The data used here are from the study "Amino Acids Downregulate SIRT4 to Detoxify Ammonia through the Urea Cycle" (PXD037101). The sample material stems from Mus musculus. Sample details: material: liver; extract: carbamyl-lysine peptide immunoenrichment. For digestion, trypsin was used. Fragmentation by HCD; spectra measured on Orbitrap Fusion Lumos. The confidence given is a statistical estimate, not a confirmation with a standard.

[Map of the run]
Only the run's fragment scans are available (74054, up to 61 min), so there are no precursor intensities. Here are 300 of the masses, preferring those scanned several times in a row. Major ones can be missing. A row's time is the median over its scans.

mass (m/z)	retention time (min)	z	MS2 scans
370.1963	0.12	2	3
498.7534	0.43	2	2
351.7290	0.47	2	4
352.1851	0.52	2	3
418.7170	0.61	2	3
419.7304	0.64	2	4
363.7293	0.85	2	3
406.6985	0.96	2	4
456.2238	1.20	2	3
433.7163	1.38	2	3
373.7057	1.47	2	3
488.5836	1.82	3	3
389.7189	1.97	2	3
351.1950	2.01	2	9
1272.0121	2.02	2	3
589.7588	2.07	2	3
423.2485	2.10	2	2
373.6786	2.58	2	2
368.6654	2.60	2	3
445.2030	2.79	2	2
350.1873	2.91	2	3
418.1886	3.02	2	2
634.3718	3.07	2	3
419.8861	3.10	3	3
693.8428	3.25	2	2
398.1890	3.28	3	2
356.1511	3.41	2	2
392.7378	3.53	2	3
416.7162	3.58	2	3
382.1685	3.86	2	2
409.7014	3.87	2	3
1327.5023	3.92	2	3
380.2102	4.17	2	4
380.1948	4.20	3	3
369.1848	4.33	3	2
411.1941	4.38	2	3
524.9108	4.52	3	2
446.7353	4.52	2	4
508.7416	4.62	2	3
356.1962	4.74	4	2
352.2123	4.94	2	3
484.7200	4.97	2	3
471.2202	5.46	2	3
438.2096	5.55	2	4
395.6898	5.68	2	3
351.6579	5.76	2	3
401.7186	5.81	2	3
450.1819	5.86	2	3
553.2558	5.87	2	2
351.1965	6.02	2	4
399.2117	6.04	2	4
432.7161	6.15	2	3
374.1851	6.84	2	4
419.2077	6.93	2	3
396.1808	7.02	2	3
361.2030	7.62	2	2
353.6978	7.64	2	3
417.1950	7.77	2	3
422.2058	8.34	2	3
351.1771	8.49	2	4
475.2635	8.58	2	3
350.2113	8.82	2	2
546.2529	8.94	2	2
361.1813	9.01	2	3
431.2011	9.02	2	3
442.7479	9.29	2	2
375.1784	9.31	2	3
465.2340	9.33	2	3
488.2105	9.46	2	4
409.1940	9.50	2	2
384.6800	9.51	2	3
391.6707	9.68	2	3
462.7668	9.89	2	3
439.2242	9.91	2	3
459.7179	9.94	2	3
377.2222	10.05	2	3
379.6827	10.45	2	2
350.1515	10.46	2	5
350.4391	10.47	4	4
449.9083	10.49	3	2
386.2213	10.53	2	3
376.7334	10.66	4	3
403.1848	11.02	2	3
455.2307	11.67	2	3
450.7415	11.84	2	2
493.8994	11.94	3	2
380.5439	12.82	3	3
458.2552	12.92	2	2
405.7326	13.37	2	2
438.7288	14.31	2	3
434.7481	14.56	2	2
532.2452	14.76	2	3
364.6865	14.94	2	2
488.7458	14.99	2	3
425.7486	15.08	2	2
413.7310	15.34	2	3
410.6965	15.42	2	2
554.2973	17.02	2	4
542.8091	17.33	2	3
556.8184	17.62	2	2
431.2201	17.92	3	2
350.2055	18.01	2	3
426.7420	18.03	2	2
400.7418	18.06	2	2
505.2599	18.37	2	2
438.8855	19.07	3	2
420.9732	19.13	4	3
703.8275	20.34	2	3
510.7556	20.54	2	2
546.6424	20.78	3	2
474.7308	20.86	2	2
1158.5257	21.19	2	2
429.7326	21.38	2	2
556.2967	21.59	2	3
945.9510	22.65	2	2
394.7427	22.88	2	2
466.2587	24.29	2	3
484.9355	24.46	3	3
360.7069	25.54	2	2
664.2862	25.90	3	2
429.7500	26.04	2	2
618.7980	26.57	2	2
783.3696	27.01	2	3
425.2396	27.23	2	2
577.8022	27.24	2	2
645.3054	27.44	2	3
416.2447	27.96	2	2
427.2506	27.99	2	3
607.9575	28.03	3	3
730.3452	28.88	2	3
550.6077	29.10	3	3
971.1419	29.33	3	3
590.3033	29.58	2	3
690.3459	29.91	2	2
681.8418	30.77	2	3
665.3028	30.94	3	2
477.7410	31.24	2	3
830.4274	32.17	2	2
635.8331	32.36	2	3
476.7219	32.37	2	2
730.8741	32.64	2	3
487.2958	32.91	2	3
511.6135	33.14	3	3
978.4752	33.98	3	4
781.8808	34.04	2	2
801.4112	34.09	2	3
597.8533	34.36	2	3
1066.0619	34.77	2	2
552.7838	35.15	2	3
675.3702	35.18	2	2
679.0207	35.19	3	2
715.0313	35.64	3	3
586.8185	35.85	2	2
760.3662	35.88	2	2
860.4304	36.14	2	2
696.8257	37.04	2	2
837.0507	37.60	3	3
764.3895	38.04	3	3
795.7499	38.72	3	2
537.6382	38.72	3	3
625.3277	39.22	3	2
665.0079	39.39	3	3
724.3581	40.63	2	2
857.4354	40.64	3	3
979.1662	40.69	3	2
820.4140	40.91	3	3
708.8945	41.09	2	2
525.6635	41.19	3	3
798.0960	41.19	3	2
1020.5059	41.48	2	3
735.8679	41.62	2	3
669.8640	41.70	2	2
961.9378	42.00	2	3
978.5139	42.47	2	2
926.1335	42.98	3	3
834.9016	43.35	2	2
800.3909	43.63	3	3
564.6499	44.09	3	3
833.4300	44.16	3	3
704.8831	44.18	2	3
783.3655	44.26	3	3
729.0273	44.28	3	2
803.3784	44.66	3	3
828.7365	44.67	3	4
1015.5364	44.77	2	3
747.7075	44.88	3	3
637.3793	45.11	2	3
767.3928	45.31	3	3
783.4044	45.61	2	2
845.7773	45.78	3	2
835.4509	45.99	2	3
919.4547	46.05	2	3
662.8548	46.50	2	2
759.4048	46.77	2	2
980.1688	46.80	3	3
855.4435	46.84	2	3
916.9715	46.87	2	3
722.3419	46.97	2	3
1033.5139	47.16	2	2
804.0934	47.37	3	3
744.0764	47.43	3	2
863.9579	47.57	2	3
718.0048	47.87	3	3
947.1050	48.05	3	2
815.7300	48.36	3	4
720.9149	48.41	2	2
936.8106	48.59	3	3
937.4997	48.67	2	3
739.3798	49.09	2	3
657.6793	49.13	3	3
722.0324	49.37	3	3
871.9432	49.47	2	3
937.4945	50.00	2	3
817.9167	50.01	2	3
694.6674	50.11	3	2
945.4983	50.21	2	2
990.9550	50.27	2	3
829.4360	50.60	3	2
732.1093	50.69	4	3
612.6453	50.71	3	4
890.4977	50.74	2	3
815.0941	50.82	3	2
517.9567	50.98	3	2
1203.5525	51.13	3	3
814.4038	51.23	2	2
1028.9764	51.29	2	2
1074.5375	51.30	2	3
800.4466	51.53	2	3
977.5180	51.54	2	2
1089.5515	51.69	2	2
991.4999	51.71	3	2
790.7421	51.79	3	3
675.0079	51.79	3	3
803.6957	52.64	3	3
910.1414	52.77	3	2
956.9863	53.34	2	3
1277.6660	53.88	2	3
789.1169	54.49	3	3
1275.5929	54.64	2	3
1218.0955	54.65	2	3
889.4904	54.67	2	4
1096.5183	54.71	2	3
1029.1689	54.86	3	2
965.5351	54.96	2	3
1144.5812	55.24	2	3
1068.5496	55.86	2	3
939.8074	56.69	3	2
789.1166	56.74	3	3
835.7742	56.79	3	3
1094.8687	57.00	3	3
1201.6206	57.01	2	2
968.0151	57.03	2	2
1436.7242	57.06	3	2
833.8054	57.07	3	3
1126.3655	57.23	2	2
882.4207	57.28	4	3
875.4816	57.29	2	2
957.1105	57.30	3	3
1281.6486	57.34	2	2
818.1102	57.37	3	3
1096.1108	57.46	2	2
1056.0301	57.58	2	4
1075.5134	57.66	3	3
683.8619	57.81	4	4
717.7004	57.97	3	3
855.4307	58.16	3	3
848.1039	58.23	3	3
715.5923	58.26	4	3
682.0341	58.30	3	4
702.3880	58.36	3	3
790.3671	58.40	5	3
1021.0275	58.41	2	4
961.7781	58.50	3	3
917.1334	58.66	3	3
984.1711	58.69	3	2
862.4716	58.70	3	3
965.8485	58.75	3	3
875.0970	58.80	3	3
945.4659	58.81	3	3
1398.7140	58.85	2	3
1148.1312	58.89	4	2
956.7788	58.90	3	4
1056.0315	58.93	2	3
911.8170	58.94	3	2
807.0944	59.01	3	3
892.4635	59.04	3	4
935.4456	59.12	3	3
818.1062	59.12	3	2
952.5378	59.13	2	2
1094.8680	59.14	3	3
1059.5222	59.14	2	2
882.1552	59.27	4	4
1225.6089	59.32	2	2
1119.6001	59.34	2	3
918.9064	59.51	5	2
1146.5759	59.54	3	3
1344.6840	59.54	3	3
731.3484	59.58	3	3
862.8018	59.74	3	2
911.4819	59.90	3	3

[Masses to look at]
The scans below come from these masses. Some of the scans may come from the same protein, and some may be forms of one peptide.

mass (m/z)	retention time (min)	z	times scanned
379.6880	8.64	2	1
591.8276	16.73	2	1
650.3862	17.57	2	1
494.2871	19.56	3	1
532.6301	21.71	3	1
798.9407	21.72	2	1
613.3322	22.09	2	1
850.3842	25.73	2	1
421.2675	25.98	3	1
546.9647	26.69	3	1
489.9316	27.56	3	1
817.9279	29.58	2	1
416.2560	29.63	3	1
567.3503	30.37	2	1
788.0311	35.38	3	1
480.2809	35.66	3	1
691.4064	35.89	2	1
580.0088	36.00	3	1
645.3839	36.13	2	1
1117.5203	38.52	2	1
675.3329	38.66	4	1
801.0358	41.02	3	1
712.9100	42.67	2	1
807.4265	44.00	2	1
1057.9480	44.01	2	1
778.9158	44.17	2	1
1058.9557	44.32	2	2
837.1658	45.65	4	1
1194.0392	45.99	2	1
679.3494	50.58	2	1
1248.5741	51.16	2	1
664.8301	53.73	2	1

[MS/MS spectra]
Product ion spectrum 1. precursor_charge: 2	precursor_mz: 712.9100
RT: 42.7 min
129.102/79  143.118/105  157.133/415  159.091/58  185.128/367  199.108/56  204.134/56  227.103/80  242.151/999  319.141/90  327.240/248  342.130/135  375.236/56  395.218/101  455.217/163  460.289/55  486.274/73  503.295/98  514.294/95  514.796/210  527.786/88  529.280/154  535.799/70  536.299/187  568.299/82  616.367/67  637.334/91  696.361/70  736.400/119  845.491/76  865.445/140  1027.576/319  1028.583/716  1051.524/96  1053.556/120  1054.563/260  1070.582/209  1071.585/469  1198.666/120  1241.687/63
Assignments: 204.134: y2 +GK, 375.236: y3 +K[+43.0058], 503.295: y4 +Q, 616.367: y5 +I, 1070.582: y9, 535.799: y9 2+, 185.128: b2 +AI, 242.151: b3 +G, 696.361: b7, 129.102: y1-H2O, 486.274: y4-NH3, 1053.556: y9-NH3, 157.133: a2, 342.130: internal PED, 455.217: internal LPED, 568.299: internal PEDLI
Possible identities:
- AIGLPEDLIQK[+43.0058]GK - 90%
Source protein: Fatty acid-binding protein, liver (Fabp1, P12710)

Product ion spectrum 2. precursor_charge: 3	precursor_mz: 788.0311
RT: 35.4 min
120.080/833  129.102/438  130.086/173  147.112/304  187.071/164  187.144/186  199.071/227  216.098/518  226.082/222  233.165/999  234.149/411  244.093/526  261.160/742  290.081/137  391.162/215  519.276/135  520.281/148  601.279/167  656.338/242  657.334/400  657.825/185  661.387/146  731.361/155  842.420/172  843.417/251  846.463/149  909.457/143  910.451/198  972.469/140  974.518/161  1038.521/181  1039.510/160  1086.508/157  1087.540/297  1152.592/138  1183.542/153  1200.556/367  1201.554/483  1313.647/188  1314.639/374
Assignments: 147.112: y1 +K, 661.387: y6, 909.457: y8 +TM[+15.9949], 1038.521: y9 +E, 244.093: b2 +NE, 391.162: b3 +F, 129.102: y1-H2O, 130.086: y1-NH3, 974.518: y9-CH4SO, 226.082: b2-H2O, 216.098: a2, 120.080: imm F
Possible identities:
- NEFTLGEEC[+57.0215]ELETM[+15.9949]TGEKVK selected as M+2 - 90%
Source protein: Fatty acid-binding protein, liver (Fabp1, P12710)

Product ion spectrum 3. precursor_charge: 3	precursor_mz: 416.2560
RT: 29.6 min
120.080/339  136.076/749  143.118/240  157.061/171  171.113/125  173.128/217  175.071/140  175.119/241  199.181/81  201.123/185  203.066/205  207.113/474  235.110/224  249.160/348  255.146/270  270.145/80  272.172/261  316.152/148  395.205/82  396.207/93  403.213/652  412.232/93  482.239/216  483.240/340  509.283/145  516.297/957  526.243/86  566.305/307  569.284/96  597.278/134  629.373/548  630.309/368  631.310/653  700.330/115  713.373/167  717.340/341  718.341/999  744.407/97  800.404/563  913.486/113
Assignments: 175.119: y1 +R, 136.076: imm Y
Possible identities:
- LTITYGPKVVR - 60%
Source protein: Fatty acid-binding protein, liver (Fabp1, P12710), if the peptide is right
Probably co-isolated: SDLLMPR, 2+, precursor 416.22. Ions: 203.066: b2, 272.172: y2, 316.152: b3, 403.213: y3, 516.297: y4, 744.407: y6

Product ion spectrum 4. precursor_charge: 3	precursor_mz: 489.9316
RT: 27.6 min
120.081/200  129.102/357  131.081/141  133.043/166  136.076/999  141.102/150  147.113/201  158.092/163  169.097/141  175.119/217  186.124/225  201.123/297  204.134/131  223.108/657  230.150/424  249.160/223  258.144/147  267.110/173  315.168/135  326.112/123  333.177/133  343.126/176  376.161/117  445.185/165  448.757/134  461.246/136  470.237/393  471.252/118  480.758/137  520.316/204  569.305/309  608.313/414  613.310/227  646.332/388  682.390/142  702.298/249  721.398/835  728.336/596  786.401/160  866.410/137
Assignments: 147.113: y1 +K, 204.134: y2 +G, 333.177: y3 +E, 470.237: y4 +H, 569.305: y5 +V, 682.390: y6 +I, 471.252: b4, 786.401: b7 +VSE, 129.102: y1-H2O, 186.124: y2-H2O, 315.168: y3-H2O, 201.123: a2
Possible identities:
- DIK[+57.0215]GVSEIVHEGK - 65%
Source protein: Fatty acid-binding protein, liver (Fabp1, P12710), if the peptide is right

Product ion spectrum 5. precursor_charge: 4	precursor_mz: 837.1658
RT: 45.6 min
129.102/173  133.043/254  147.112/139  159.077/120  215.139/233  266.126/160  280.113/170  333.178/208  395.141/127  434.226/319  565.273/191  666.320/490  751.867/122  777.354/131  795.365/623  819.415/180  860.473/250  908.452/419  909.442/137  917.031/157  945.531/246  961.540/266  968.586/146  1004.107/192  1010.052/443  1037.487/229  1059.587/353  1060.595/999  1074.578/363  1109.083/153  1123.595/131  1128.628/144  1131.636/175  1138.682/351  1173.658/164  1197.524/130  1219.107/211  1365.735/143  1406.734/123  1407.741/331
Assignments: 147.112: y1 +K, 333.178: y3 +GE, 434.226: y4 +T, 565.273: y5 +M, 666.320: y6 +T, 795.365: y7 +E, 908.452: y8 +L, 1037.487: y9 +E, 1197.524: y10 +C[+57.0215], 215.139: b2 +LT, 860.473: b15 2+, 917.031: b16 2+ +L, 945.531: b17 2+ +G, 1010.052: b18 2+ +E, 1074.578: b19 2+ +E, 1219.107: b21 2+ +C[+57.0215]E, 129.102: y1-H2O, 777.354: y7-H2O, 159.077: internal TG, 133.043: imm C(cam)
Possible identities:
- LTITYGPKVVRNEFTLGEEC[+57.0215]ELETMTGEK selected as M+1 - 99%
Source protein: Fatty acid-binding protein, liver (Fabp1, P12710)

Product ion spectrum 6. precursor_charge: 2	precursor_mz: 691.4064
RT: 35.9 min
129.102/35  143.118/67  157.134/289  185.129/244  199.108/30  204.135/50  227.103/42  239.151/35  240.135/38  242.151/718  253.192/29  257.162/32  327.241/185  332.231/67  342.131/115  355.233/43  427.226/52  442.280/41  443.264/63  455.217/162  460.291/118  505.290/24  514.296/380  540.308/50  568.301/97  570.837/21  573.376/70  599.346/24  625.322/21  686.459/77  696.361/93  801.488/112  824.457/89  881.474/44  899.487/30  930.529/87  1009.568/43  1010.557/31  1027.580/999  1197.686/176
Relative to scan 1, this peptide measures about 43.01 Da lighter. Shared peaks include that scan's b2, b3, b7 and y2. Shifted by that mass, divided by the ion's charge: that scan's y3 to 332.231, y4 to 460.291, y9 to 1027.580, y9 2+ to 514.296.
Assignments: 204.135: y2 +GK, 332.231: y3 +K, 460.291: y4 +Q, 573.376: y5 +I, 686.459: y6 +L, 801.488: y7 +D, 930.529: y8 +E, 1027.580: y9 +P, 514.296: y9 2+, 570.837: y10 2+ +L, 1197.686: y11 +G, 599.346: y11 2+, 185.129: b2 +AI, 242.151: b3 +G, 355.233: b4 +L, 696.361: b7 +PED, 129.102: y1-H2O, 442.280: y4-H2O, 443.264: y4-NH3, 1009.568: y9-H2O, 1010.557: y9-NH3, 505.290: y9-H2O 2+, 157.134: a2, 327.241: a4, 199.108: internal PE-CO, 227.103: internal PE, 257.162: internal QK, 342.131: internal PED, 455.217: internal LPED, 568.301: internal PEDLI
Possible identities:
- AIGLPEDLIQKGK - 99%
Source protein: Fatty acid-binding protein, liver (Fabp1, P12710)

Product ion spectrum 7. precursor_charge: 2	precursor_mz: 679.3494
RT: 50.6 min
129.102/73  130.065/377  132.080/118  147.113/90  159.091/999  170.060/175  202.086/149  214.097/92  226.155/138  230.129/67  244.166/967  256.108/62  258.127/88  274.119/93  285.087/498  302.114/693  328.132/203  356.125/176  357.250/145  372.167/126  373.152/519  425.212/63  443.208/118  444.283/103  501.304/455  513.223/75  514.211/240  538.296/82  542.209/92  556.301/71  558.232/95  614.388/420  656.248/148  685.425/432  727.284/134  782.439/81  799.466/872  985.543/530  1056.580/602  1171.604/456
Assignments: 147.113: y1 +K, 244.166: y2 +P, 357.250: y3 +L, 444.283: y4 +S, 501.304: y5 +G, 614.388: y6 +L, 685.425: y7 +A, 799.466: y8 +N, 985.543: y9 +W, 1056.580: y10 +A, 1171.604: y11 +D, 302.114: b2 +WD, 373.152: b3 +A, 129.102: y1-H2O, 226.155: y2-H2O, 782.439: y8-NH3, 656.248: b5-NH3, 727.284: b6-NH3, 274.119: a2, 372.167: internal AWN, 159.091: imm W
Possible identities:
- WDAWNALGSLPK - 99%
Source protein: Enoyl-CoA delta isomerase 2 (Eci2, Q9WUR2)

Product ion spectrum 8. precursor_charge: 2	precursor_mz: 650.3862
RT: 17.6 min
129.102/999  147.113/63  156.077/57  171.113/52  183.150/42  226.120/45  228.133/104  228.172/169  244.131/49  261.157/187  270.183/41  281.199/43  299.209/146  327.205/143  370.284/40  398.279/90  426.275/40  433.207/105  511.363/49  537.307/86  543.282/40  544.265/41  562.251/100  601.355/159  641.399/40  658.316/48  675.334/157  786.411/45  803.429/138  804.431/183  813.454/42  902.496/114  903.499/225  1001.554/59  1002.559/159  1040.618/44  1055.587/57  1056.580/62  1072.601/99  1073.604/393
Assignments: 147.113: y1 +K, 261.157: y2 +N, 433.207: y4 +GD, 562.251: y5 +E, 675.334: y6 +L, 803.429: y7 +K, 902.496: y8 +V, 1001.554: y9 +V, 1072.601: y10 +A, 228.172: b2 +VK, 299.209: b3 +A, 398.279: b4 +V, 129.102: y1-H2O, 244.131: y2-NH3, 658.316: y6-NH3, 786.411: y7-NH3, 1055.587: y10-NH3, 281.199: b3-H2O, 370.284: a4, 270.183: internal AVV
Possible identities:
- VKAVVKLEGDNK - 99%
Source protein: Fatty acid-binding protein, liver (Fabp1, P12710)

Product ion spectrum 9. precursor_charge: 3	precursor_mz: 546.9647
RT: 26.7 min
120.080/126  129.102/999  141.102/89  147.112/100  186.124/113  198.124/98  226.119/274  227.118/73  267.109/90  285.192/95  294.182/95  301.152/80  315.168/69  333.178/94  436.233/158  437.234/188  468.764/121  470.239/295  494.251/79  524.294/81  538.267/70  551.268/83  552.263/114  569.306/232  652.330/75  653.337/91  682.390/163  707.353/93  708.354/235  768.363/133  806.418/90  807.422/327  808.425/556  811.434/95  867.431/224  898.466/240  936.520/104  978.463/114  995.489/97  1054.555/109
Assignments: none
Possible identities: unassigned

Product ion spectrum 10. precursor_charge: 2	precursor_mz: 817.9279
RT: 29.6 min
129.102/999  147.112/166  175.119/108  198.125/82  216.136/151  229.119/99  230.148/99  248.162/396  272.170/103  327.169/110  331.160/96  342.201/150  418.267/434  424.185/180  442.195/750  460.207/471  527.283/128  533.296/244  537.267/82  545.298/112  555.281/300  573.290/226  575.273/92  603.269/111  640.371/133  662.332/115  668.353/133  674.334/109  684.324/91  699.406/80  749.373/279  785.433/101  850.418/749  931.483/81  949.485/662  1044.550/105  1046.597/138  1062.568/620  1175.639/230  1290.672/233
Assignments: 147.112: y1 +K, 248.162: y2 +T, 418.267: y4 +GI, 533.296: y5 +D, 662.332: y6 +E, 749.373: y7 +S, 850.418: y8 +T, 949.485: y9 +V, 1062.568: y10 +L, 1175.639: y11 +I, 1290.672: y12 +D, 460.207: b4, 573.290: b5 +I, 785.433: b7 +LV, 129.102: y1-H2O, 230.148: y2-H2O, 931.483: y9-H2O, 1044.550: y10-H2O, 327.169: b3-H2O, 442.195: b4-H2O, 555.281: b5-H2O, 668.353: b6-H2O, 545.298: a5, 198.125: internal SK-H2O, 216.136: internal SK, 229.119: internal DI, 331.160: internal SKD, 342.201: internal DIL
Possible identities:
- ESKDILVTSEDGITK - 99%
Source protein: Enoyl-CoA delta isomerase 2 (Eci2, Q9WUR2) (or a close relative)

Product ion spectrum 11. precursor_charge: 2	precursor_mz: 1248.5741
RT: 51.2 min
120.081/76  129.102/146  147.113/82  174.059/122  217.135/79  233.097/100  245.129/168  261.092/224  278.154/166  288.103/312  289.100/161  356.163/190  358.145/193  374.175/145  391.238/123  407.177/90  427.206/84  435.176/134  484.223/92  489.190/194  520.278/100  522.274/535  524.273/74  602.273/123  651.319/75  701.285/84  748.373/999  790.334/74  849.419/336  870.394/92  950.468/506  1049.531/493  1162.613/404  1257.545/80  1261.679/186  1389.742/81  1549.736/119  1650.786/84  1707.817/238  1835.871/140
Assignments: none
Possible identities: unidentified

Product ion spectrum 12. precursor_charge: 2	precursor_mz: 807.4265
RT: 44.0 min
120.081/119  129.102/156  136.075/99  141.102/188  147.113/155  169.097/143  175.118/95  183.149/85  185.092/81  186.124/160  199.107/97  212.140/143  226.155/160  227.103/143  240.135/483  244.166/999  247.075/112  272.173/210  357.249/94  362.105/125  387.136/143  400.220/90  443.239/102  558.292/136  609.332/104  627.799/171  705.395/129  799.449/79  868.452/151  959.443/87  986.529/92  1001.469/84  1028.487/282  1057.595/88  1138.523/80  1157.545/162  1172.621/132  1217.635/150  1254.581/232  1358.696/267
Assignments: 147.113: y1 +K, 244.166: y2 +P, 357.249: y3 +L, 443.239: b3 +AK[+57.0215]W, 129.102: y1-H2O, 226.155: y2-H2O, 240.135: b2-NH3
Possible identities:
- AK[+57.0215]WDAWNALGSLPK - 30%
- [+57.0215]-AKWDAWNALGSLPK - 5%
The fragments leave the site open.
Source protein: Enoyl-CoA delta isomerase 2 (Eci2, Q9WUR2), if the peptide is right

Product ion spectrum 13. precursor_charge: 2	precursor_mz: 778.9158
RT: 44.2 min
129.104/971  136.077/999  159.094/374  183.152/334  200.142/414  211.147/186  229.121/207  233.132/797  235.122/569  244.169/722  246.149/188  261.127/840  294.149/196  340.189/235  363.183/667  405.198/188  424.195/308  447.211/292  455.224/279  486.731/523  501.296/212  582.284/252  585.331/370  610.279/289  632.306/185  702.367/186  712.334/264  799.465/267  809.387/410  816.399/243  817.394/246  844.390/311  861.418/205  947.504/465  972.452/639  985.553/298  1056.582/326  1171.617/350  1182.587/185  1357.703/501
Compared with scan 7, this peptide measures about 199.13 Da heavier. Recurring here: scan 7's y2, y5, y8, y9, y10 and y11.
Assignments: 244.169: y2 +PK, 501.296: y5 +GSL, 799.465: y8 +NAL, 985.553: y9 +W, 1056.582: y10 +A, 1171.617: y11 +D, 1357.703: y12 +W, 200.142: b2 +AK, 129.104: y1-H2O, 1182.587: b11-H2O, 159.094: imm W
Possible identities:
- AKWDAWNALGSLPK - 99%
Source protein: Enoyl-CoA delta isomerase 2 (Eci2, Q9WUR2)

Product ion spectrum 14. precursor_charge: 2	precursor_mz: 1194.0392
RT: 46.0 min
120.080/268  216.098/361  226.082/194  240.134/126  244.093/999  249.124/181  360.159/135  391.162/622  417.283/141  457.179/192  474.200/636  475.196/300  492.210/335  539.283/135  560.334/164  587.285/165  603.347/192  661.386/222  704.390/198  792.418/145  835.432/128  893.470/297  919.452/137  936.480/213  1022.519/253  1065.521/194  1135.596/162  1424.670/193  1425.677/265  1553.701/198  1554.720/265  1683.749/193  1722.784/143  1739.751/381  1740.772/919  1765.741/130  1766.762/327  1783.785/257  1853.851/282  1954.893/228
Assignments: none
Possible identities: none found

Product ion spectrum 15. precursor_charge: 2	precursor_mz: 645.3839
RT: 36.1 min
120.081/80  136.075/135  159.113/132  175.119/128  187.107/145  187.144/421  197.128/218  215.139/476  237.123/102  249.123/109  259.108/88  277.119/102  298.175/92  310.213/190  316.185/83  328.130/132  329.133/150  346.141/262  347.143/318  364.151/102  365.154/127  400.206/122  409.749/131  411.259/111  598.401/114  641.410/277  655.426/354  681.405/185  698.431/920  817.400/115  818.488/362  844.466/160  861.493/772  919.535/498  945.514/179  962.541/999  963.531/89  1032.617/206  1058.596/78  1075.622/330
Assignments: 175.119: y1 +R, 641.410: y5, 698.431: y6 +G, 861.493: y7 +Y, 962.541: y8 +T, 1075.622: y9 +I, 215.139: b2 +LT, 681.405: y6-NH3, 844.466: y7-NH3, 945.514: y8-NH3, 1058.596: y9-NH3, 197.128: b2-H2O, 310.213: b3-H2O, 411.259: b4-H2O, 187.144: a2, 298.175: internal TIT-H2O, 316.185: internal TIT, 136.075: imm Y
Possible identities:
- LTITYGPK[+43.0058]VVR - 85%
Source protein: Fatty acid-binding protein, liver (Fabp1, P12710)

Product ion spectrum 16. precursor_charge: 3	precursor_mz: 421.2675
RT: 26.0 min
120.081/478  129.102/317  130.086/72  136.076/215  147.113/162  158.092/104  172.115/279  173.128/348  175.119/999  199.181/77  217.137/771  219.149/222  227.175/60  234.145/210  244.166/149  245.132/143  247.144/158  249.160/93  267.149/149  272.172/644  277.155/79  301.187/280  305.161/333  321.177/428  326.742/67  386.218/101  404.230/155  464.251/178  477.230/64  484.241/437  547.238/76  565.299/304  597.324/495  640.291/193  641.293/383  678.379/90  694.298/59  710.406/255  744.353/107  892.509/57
Assignments: 147.113: y1 +K, 244.166: y2 +P, 301.187: y3 +G, 464.251: y4 +Y, 565.299: y5 +T, 678.379: y6 +I, 892.509: y8 +LT, 129.102: y1-H2O, 130.086: y1-NH3, 136.076: imm Y
Possible identities:
- KIKLTITYGPK - 99%
Source protein: Fatty acid-binding protein, liver (Fabp1, P12710)

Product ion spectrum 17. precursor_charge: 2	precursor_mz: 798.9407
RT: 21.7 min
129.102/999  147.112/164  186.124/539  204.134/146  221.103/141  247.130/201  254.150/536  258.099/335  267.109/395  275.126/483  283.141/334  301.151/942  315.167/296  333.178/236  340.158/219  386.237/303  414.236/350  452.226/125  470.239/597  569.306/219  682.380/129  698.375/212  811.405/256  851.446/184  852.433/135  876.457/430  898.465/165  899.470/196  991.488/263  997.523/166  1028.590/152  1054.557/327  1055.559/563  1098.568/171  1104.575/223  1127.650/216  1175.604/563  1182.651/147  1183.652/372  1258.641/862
Assignments: 147.112: y1 +K, 204.134: y2 +G, 333.178: y3 +E, 470.239: y4 +H, 569.306: y5 +V, 898.465: y8 +SEI, 1054.557: y10 +GV, 1182.651: y11 +K, 186.124: b2 +GK, 301.151: b3 +D, 414.236: b4 +I, 129.102: y1-H2O, 315.167: y3-H2O, 452.226: y4-H2O, 283.141: b3-H2O, 899.470: y8 M+1, 1055.559: y10 M+1, 1183.652: y11 M+1
Possible identities:
- GKDIKGVSEIVHEGK selected as M+1 - 99%
Source protein: Fatty acid-binding protein, liver (Fabp1, P12710)

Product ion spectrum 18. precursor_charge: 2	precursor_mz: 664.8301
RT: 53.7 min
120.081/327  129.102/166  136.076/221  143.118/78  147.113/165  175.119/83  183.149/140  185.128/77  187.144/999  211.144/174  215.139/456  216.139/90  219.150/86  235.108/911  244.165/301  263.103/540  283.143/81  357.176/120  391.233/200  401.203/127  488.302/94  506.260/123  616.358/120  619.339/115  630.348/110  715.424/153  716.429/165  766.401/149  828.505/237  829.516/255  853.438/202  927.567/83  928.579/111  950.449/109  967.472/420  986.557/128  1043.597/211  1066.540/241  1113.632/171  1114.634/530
Assignments: 147.113: y1 +K, 244.165: y2 +P, 391.233: y3 +F, 506.260: y4 +D, 619.339: y5 +I, 766.401: y6 +F, 853.438: y7 +S, 967.472: y8 +N, 1066.540: y9 +V, 263.103: b2 +DF, 129.102: y1-H2O, 950.449: y8-NH3, 235.108: a2, 120.081: imm F
Possible identities:
- DFVNSFIDFPK - 99%
Source protein: Enoyl-CoA delta isomerase 2 (Eci2, Q9WUR2)

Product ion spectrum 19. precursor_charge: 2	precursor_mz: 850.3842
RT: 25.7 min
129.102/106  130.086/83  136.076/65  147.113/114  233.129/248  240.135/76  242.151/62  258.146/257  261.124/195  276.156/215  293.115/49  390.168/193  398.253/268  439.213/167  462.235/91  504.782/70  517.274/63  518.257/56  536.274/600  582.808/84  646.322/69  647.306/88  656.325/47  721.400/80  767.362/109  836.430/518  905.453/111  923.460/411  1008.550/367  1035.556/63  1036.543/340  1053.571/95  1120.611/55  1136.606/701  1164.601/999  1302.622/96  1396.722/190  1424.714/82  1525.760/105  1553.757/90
Assignments: 517.274: y5
Possible identities:
- MENPSC[+57.0215]HLVDASPSR - 60%
Source protein: UMP-CMP kinase 2, mitochondrial (Cmpk2, Q3U5Q7), if the peptide is right

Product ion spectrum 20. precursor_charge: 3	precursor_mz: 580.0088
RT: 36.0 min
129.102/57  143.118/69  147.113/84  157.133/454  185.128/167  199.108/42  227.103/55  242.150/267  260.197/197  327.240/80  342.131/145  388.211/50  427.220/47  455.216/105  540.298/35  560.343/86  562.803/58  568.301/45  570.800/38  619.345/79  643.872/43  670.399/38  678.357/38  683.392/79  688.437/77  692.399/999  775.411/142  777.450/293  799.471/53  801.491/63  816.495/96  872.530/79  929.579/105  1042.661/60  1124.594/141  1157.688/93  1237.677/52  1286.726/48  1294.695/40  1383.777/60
Against scan 6, this peptide measures about 356.21 Da heavier. Shared peaks include that scan's b2 and b3. Moved by the same mass: that scan's y2 to 560.343 (y5 here), y3 to 688.437 (y6 here), y4 to 816.495 (y7 here), y5 to 929.579 (y8 here), y6 to 1042.661 (y9 here).
Assignments: 147.113: y1 +K, 260.197: y2 +I, 560.343: y5 +GKD, 688.437: y6 +K, 816.495: y7 +Q, 929.579: y8 +I, 1042.661: y9 +L, 1157.688: y10 +D, 1286.726: y11 +E, 643.872: y11 2+, 1383.777: y12 +P, 692.399: y12 2+, 777.450: y14 2+ +GL, 185.128: b2 +AI, 242.150: b3 +G, 129.102: y1-H2O, 799.471: y7-NH3, 683.392: y12-H2O 2+, 678.357: b7-H2O, 157.133: a2, 199.108: internal PE-CO, 227.103: internal PE, 342.131: internal PED, 455.216: internal LPED, 568.301: internal PEDLI
Possible identities:
- AIGLPEDLIQKGKDIK - 99%
Source protein: Fatty acid-binding protein, liver (Fabp1, P12710)

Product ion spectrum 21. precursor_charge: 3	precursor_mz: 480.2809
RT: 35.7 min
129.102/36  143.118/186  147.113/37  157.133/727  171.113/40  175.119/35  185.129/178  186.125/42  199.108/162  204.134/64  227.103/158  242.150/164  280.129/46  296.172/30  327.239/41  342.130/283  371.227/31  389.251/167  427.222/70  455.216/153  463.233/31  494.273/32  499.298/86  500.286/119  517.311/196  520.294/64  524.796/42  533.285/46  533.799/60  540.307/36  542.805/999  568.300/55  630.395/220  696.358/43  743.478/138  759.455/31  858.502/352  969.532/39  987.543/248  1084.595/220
Relative to scan 6, this peptide measures about 57.02 Da heavier. The peaks in common include scan 6's b2, b3, b7 and y2. Shifted by that mass: that scan's y3 to 389.251, y4 to 517.311, y5 to 630.395, y6 to 743.478, y7 to 858.502.
Assignments: 147.113: y1 +K, 204.134: y2 +G, 389.251: y3 +K[+57.0215], 517.311: y4 +Q, 630.395: y5 +I, 743.478: y6 +L, 858.502: y7 +D, 987.543: y8 +E, 494.273: y8 2+, 1084.595: y9 +P, 542.805: y9 2+, 185.129: b2 +AI, 242.150: b3 +G, 696.358: b7, 129.102: y1-H2O, 186.125: y2-H2O, 499.298: y4-H2O, 500.286: y4-NH3, 969.532: y8-H2O, 533.799: y9-H2O 2+, 157.133: a2, 143.118: internal IG-CO, 171.113: internal IG, 199.108: internal PE-CO, 227.103: internal PE, 342.130: internal PED, 455.216: internal LPED, 568.300: internal PEDLI
Possible identities:
- AIGLPEDLIQK[+57.0215]GK - 90%
Source protein: Fatty acid-binding protein, liver (Fabp1, P12710)

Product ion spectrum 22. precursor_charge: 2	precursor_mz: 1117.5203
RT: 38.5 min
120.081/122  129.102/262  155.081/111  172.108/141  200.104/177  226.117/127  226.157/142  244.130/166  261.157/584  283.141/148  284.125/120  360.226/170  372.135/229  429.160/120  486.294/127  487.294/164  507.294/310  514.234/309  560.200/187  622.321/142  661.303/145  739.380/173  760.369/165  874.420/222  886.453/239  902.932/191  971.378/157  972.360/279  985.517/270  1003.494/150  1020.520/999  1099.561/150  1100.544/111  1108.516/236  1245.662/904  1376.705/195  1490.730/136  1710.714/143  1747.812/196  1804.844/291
Assignments: 261.157: y2 +NK, 360.226: y3 +V, 507.294: y4 +F, 622.321: y5 +D, 1020.520: y9, 1245.662: y11 +PK, 1376.705: y12 +M, 874.420: y15 2+ +PC[+57.0215]N, 1804.844: y16 +G, 902.932: y16 2+, 200.104: b2 +QA, 129.102: y1-H2O, 244.130: y2-NH3, 1003.494: y9-NH3, 283.141: b3-H2O, 284.125: b3-NH3, 971.378: b9-H2O, 972.360: b9-NH3, 1710.714: b16-NH3, 172.108: a2, 1108.516: parent-H2O 2+, 155.081: internal GP, 226.157: internal PK, 372.135: internal PC[+57.0215]N, 514.234: internal PGMLD, 661.303: internal PGMLDF, 120.081: imm F
Possible identities:
- QATEGPC[+57.0215]NMPKPGMLDFVNK - 99%
Source protein: Enoyl-CoA delta isomerase 2 (Eci2, Q9WUR2)

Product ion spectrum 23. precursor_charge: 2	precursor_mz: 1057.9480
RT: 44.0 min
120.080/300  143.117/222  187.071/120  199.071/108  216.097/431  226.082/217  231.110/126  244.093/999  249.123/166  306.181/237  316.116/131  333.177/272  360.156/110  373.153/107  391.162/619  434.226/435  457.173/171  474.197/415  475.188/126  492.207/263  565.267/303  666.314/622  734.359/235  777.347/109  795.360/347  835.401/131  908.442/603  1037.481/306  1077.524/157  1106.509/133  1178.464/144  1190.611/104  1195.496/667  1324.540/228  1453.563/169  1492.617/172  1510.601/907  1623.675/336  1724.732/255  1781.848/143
Assignments: 333.177: y3 +GEK, 434.226: y4 +T, 1195.496: y10, 1324.540: y11 +E, 1510.601: y13 +GE, 1623.675: y14 +L, 1724.732: y15 +T, 244.093: b2 +NE, 391.162: b3 +F, 492.207: b4 +T, 1178.464: y10-NH3, 226.082: b2-H2O, 373.153: b3-H2O, 474.197: b4-H2O, 216.097: a2, 187.071: internal GE, 231.110: internal FT-H2O, 249.123: internal FT, 316.116: internal GEE, 120.080: imm F
Possible identities:
- NEFTLGEEC[+57.0215]ELET[-18.0106]M[+15.9949]TGEK - 40%
- NEFTLGEEC[+57.0215]E[-18.0106]LETM[+15.9949]TGEK - 25%
- NEFTLGEEC[+57.0215]ELE[-18.0106]TM[+15.9949]TGEK - 20%
The fragments leave the site open.
Source protein: Fatty acid-binding protein, liver (Fabp1, P12710)

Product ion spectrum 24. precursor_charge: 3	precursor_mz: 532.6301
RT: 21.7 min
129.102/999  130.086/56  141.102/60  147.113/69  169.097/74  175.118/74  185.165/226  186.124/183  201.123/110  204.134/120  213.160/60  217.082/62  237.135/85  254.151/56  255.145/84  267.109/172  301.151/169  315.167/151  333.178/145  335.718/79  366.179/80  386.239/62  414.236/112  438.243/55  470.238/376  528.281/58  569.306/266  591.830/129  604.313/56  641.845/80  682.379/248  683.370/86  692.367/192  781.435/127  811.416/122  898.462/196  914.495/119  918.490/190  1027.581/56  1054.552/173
Assignments: 147.113: y1 +K, 204.134: y2 +G, 333.178: y3 +E, 470.238: y4 +H, 569.306: y5 +V, 682.379: y6 +I, 898.462: y8 +SE, 1054.552: y10 +GV, 591.830: y11 2+ +K, 186.124: b2 +GK, 301.151: b3 +D, 414.236: b4 +I, 914.495: b9, 1027.581: b10 +I, 129.102: y1-H2O, 130.086: y1-NH3, 315.167: y3-H2O, 169.097: b2-NH3, 386.239: a4, 185.165: internal IV-CO, 213.160: internal IV, 217.082: internal SE, 237.135: internal VH, 267.109: internal HE, 366.179: internal VHE
Possible identities:
- GKDIKGVSEIVHEGK - 99%
Source protein: Fatty acid-binding protein, liver (Fabp1, P12710)

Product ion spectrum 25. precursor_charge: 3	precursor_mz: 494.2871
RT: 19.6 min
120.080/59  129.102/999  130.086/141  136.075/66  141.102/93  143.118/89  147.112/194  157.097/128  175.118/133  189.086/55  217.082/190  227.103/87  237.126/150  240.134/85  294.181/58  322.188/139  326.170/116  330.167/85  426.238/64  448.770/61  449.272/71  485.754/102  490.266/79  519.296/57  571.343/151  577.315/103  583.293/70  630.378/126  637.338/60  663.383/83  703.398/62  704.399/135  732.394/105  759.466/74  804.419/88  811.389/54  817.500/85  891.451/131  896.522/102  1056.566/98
Assignments: 147.112: y1 +K, 759.466: y6, 896.522: y7 +H, 448.770: y7 2+, 157.097: b2 +GV, 130.086: y1-NH3, 703.398: y12-H2O 2+, 129.102: a2, 330.167: internal SEI
Possible identities:
- GVSEIVHEGK[+57.0215]KIK - 20%
- GVSEIVHEGKK[+57.0215]IK - 20%
The fragments leave the site open.
Source protein: Fatty acid-binding protein, liver (Fabp1, P12710), if the peptide is right

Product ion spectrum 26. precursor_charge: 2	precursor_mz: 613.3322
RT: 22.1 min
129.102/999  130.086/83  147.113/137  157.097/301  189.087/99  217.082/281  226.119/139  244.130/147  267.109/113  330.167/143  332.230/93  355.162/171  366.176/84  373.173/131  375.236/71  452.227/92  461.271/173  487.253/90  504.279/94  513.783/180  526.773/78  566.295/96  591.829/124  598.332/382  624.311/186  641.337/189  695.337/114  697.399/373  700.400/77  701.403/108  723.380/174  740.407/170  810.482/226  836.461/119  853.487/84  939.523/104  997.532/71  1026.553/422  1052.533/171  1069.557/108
Assignments: 147.113: y1 +K, 375.236: y3 +GK[+43.0058], 504.279: y4 +E, 641.337: y5 +H, 740.407: y6 +V, 853.487: y7 +I, 1069.557: y9 +SE, 157.097: b2 +GV, 244.130: b3 +S, 373.173: b4 +E, 130.086: y1-NH3, 487.253: y4-NH3, 624.311: y5-NH3, 723.380: y6-NH3, 836.461: y7-NH3, 1052.533: y9-NH3, 526.773: y9-NH3 2+, 226.119: b3-H2O, 355.162: b4-H2O, 129.102: a2, 189.087: internal SE-CO, 217.082: internal SE, 267.109: internal HE, 330.167: internal SEI, 366.176: internal VHE
Possible identities:
- GVSEIVHEGK[+43.0058]K - 80%
Source protein: Fatty acid-binding protein, liver (Fabp1, P12710), if the peptide is right

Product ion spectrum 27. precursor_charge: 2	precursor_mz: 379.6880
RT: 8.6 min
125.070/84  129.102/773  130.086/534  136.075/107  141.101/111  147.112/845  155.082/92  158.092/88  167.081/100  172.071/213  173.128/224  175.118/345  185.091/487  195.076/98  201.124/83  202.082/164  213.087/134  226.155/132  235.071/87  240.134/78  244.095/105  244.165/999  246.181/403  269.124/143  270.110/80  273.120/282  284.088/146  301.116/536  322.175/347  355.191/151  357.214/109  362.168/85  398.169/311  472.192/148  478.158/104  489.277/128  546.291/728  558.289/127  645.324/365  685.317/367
Assignments: 147.112: y1 +K, 246.181: y2 +V, 546.291: y5 +GNE, 322.175: y6 2+ +P, 213.087: b2 +DP, 270.110: b3 +G, 129.102: y1-H2O, 130.086: y1-NH3, 357.214: y3-H2O, 195.076: b2-H2O, 185.091: a2, 269.124: internal PGN, 301.116: internal GNE, 398.169: internal PGNE
Possible identities:
- DPGNEVK - 99%
Source protein: Enoyl-CoA delta isomerase 2 (Eci2, Q9WUR2)

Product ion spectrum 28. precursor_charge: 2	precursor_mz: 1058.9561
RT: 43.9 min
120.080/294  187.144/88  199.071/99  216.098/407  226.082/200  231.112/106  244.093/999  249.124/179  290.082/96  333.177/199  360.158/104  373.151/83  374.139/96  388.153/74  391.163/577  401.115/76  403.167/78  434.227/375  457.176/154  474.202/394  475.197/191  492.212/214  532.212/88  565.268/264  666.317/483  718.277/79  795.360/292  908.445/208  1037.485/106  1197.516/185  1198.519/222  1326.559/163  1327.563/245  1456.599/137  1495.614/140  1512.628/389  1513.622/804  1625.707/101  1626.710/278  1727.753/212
Assignments: 333.177: y3 +GEK, 434.227: y4 +T, 565.268: y5 +M, 666.317: y6 +T, 795.360: y7 +E, 908.445: y8 +L, 1037.485: y9 +E, 1197.516: y10 +C[+57.0215], 1326.559: y11 +E, 1512.628: y13 +GE, 1625.707: y14 +L, 244.093: b2 +NE, 391.163: b3 +F, 492.212: b4 +T, 226.082: b2-H2O, 373.151: b3-H2O, 374.139: b3-NH3, 474.202: b4-H2O, 216.098: a2, 231.112: internal FT-H2O, 249.124: internal FT, 290.082: internal EC[+57.0215], 403.167: internal C[+57.0215]EL, 532.212: internal EC[+57.0215]EL, 120.080: imm F, 1198.519: y10 M+1, 1327.563: y11 M+1
Possible identities:
- NEFTLGEEC[+57.0215]ELETMTGEK - 99%
Source protein: Fatty acid-binding protein, liver (Fabp1, P12710)

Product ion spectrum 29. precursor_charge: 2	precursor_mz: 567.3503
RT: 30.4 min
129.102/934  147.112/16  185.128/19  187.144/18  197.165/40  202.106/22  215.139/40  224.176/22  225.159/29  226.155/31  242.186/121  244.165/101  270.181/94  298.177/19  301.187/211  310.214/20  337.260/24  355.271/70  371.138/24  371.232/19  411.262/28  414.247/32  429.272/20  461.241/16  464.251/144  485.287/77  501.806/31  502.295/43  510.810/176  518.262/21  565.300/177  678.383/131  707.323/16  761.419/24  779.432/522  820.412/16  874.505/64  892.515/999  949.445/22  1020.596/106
Relative to scan 16, the neutral mass is about 128.09 Da lighter. Shared peaks include scan 16's y1, y2, y3, y4, y5, y6 and y8.
Assignments: 147.112: y1 +K, 244.165: y2 +P, 301.187: y3 +G, 464.251: y4 +Y, 565.300: y5 +T, 678.383: y6 +I, 779.432: y7 +T, 892.515: y8 +L, 510.810: y9 2+ +K, 242.186: b2 +IK, 355.271: b3 +L, 129.102: y1-H2O, 226.155: y2-H2O, 761.419: y7-H2O, 874.505: y8-H2O, 501.806: y9-H2O 2+, 502.295: y9-NH3 2+, 224.176: b2-H2O, 225.159: b2-NH3, 337.260: b3-H2O, 485.287: b9-H2O 2+, 187.144: internal LT-CO, 215.139: internal LT, 429.272: internal LTIT
Possible identities:
- IKLTITYGPK - 99%
Source protein: Fatty acid-binding protein, liver (Fabp1, P12710)

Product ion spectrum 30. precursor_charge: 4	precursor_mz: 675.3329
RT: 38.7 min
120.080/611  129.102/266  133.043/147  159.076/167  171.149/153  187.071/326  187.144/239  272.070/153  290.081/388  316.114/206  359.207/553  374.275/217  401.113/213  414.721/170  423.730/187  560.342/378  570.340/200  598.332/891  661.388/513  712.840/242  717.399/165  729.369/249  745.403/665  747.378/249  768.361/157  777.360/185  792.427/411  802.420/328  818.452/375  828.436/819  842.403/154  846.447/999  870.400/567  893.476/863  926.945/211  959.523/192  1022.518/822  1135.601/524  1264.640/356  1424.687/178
Assignments: 374.275: y3 +KVK, 560.342: y5 +GE, 661.388: y6 +T, 792.427: y7 +M, 893.476: y8 +T, 1022.518: y9 +E, 1135.601: y10 +L, 1264.640: y11 +E, 1424.687: y12 +C[+57.0215], 712.840: y12 2+, 777.360: y13 2+ +E, 870.400: y15 2+ +GE, 926.945: y16 2+ +L, 598.332: b5, 745.403: b6 +F, 846.447: b7 +T, 423.730: b7 2+, 959.523: b8 +L, 129.102: y1-H2O, 768.361: y13-H2O 2+, 828.436: b7-H2O, 414.721: b7-H2O 2+, 171.149: a2, 570.340: a5, 818.452: a7, 159.076: internal TG, 187.071: internal GE, 272.070: internal EC[+57.0215]-H2O, 290.081: internal EC[+57.0215], 316.114: internal GEE, 120.080: imm F, 133.043: imm C(cam)
Possible identities:
- VVRNEFTLGEEC[+57.0215]ELETMTGEKVK - 99%
Source protein: Fatty acid-binding protein, liver (Fabp1, P12710)

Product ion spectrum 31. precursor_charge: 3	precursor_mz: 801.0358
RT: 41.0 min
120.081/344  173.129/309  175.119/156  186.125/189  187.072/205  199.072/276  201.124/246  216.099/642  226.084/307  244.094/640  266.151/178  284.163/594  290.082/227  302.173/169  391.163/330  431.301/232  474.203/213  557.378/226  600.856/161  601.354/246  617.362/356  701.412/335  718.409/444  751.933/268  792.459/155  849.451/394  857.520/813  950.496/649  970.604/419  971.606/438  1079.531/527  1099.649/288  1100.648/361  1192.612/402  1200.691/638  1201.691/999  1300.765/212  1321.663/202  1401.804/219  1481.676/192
Against scan 28, this peptide measures about 284.19 Da heavier. The peaks in common include that scan's b2 and b3. Moved by the same mass: that scan's y3 to 617.362 (y5 here), y4 to 718.409 (y6 here), y5 to 849.451 (y7 here), y6 to 950.496 (y8 here), y7 to 1079.531 (y9 here).
Assignments: 431.301: y3 +K[+57.0215]VK, 617.362: y5 +GE, 718.409: y6 +T, 849.451: y7 +M, 950.496: y8 +T, 1079.531: y9 +E, 1192.612: y10 +L, 1321.663: y11 +E, 1481.676: y12 +C[+57.0215], 244.094: b2 +NE, 391.163: b3 +F, 226.084: b2-H2O, 474.203: b4-H2O, 216.099: a2, 187.072: internal GE, 290.082: internal EC[+57.0215], 120.081: imm F
Possible identities:
- NEFTLGEEC[+57.0215]ELETMTGEK[+57.0215]VK - 55%
- NEFTLGEEC[+57.0215]ELETMTGEKVK[+57.0215] - 15%
The fragments leave the site open.
Source protein: Fatty acid-binding protein, liver (Fabp1, P12710), if the peptide is right

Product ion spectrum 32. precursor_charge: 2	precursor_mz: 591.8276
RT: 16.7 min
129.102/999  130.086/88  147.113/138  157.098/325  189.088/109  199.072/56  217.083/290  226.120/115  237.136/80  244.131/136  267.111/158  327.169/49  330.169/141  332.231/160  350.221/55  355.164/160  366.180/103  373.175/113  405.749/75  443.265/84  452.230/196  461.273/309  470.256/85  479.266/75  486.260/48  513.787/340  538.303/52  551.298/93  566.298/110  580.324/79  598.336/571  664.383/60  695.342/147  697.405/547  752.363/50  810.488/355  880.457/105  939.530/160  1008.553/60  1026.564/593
Assignments: 147.113: y1 +K, 332.231: y3 +GK, 461.273: y4 +E, 598.336: y5 +H, 697.405: y6 +V, 810.488: y7 +I, 405.749: y7 2+, 939.530: y8 +E, 1026.564: y9 +S, 513.787: y9 2+, 157.098: b2 +GV, 244.131: b3 +S, 373.175: b4 +E, 486.260: b5 +I, 130.086: y1-NH3, 443.265: y4-H2O, 580.324: y5-H2O, 1008.553: y9-H2O, 226.120: b3-H2O, 355.164: b4-H2O, 129.102: a2, 189.088: internal SE-CO, 199.072: internal SE-H2O, 217.083: internal SE, 237.136: internal VH, 267.111: internal HE, 330.169: internal SEI, 350.221: internal IVH, 366.180: internal VHE, 452.230: internal HEGK, 479.266: internal EIVH
Possible identities:
- GVSEIVHEGKK - 99%
Source protein: Fatty acid-binding protein, liver (Fabp1, P12710)

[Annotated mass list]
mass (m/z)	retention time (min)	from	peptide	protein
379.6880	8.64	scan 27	DPGNEVK	Eci2
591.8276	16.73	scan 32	GVSEIVHEGKK	Fabp1
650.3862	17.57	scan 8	VKAVVKLEGDNK	Fabp1
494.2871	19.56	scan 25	GVSEIVHEGK[+57.0215]KIK (only a guess)	Fabp1, if the peptide is right
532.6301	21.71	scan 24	GKDIKGVSEIVHEGK	Fabp1
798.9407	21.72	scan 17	GKDIKGVSEIVHEGK selected as M+1	Fabp1
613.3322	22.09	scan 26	GVSEIVHEGK[+43.0058]K (uncertain)	Fabp1, if the peptide is right
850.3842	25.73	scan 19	MENPSC[+57.0215]HLVDASPSR (uncertain)	Cmpk2, if the peptide is right
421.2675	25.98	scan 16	KIKLTITYGPK	Fabp1
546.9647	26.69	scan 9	no label	-
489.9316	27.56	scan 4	DIK[+57.0215]GVSEIVHEGK (uncertain)	Fabp1, if the peptide is right
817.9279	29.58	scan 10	ESKDILVTSEDGITK	Eci2 (or a close relative)
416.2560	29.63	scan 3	LTITYGPKVVR (uncertain)	Fabp1, if the peptide is right
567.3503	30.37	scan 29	IKLTITYGPK	Fabp1
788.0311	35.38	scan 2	NEFTLGEEC[+57.0215]ELETM[+15.9949]TGEKVK selected as M+2	Fabp1
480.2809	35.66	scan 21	AIGLPEDLIQK[+57.0215]GK	Fabp1
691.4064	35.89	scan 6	AIGLPEDLIQKGK	Fabp1
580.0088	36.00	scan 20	AIGLPEDLIQKGKDIK	Fabp1
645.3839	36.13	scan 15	LTITYGPK[+43.0058]VVR	Fabp1
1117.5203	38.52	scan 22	QATEGPC[+57.0215]NMPKPGMLDFVNK	Eci2
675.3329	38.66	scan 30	VVRNEFTLGEEC[+57.0215]ELETMTGEKVK	Fabp1
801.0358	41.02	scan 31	NEFTLGEEC[+57.0215]ELETMTGEK[+57.0215]VK (uncertain)	Fabp1, if the peptide is right
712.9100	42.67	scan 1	AIGLPEDLIQK[+43.0058]GK	Fabp1
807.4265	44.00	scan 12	AK[+57.0215]WDAWNALGSLPK (only a guess)	Eci2, if the peptide is right
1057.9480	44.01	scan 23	NEFTLGEEC[+57.0215]ELET[-18.0106]M[+15.9949]TGEK (site uncertain)	Fabp1
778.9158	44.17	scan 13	AKWDAWNALGSLPK	Eci2
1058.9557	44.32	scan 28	NEFTLGEEC[+57.0215]ELETMTGEK	Fabp1
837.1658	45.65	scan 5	LTITYGPKVVRNEFTLGEEC[+57.0215]ELETMTGEK selected as M+1	Fabp1
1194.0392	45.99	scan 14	no label	-
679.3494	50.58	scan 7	WDAWNALGSLPK	Eci2
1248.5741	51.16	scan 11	no label	-
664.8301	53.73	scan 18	DFVNSFIDFPK	Eci2

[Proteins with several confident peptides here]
- Scans 1, 2, 5, 6, 8, 15, 16, 17, 20, 21, 23, 24, 28, 29, 30 and 32: 12 peptides of Fatty acid-binding protein, liver (Fabp1, P12710). These scans cover residues 21-90 of its 127 residues. Scans 3, 4, 25, 26 and 31 may belong here too.
- Scans 7, 10, 13, 18, 22 and 27: 6 peptides of Enoyl-CoA delta isomerase 2 (Eci2, Q9WUR2). These scans cover residues 54-60, 69-102, 136-150 and 223-233 of its 391 residues. 1 of the peptides could also come from a close relative. Scan 12 may belong here too.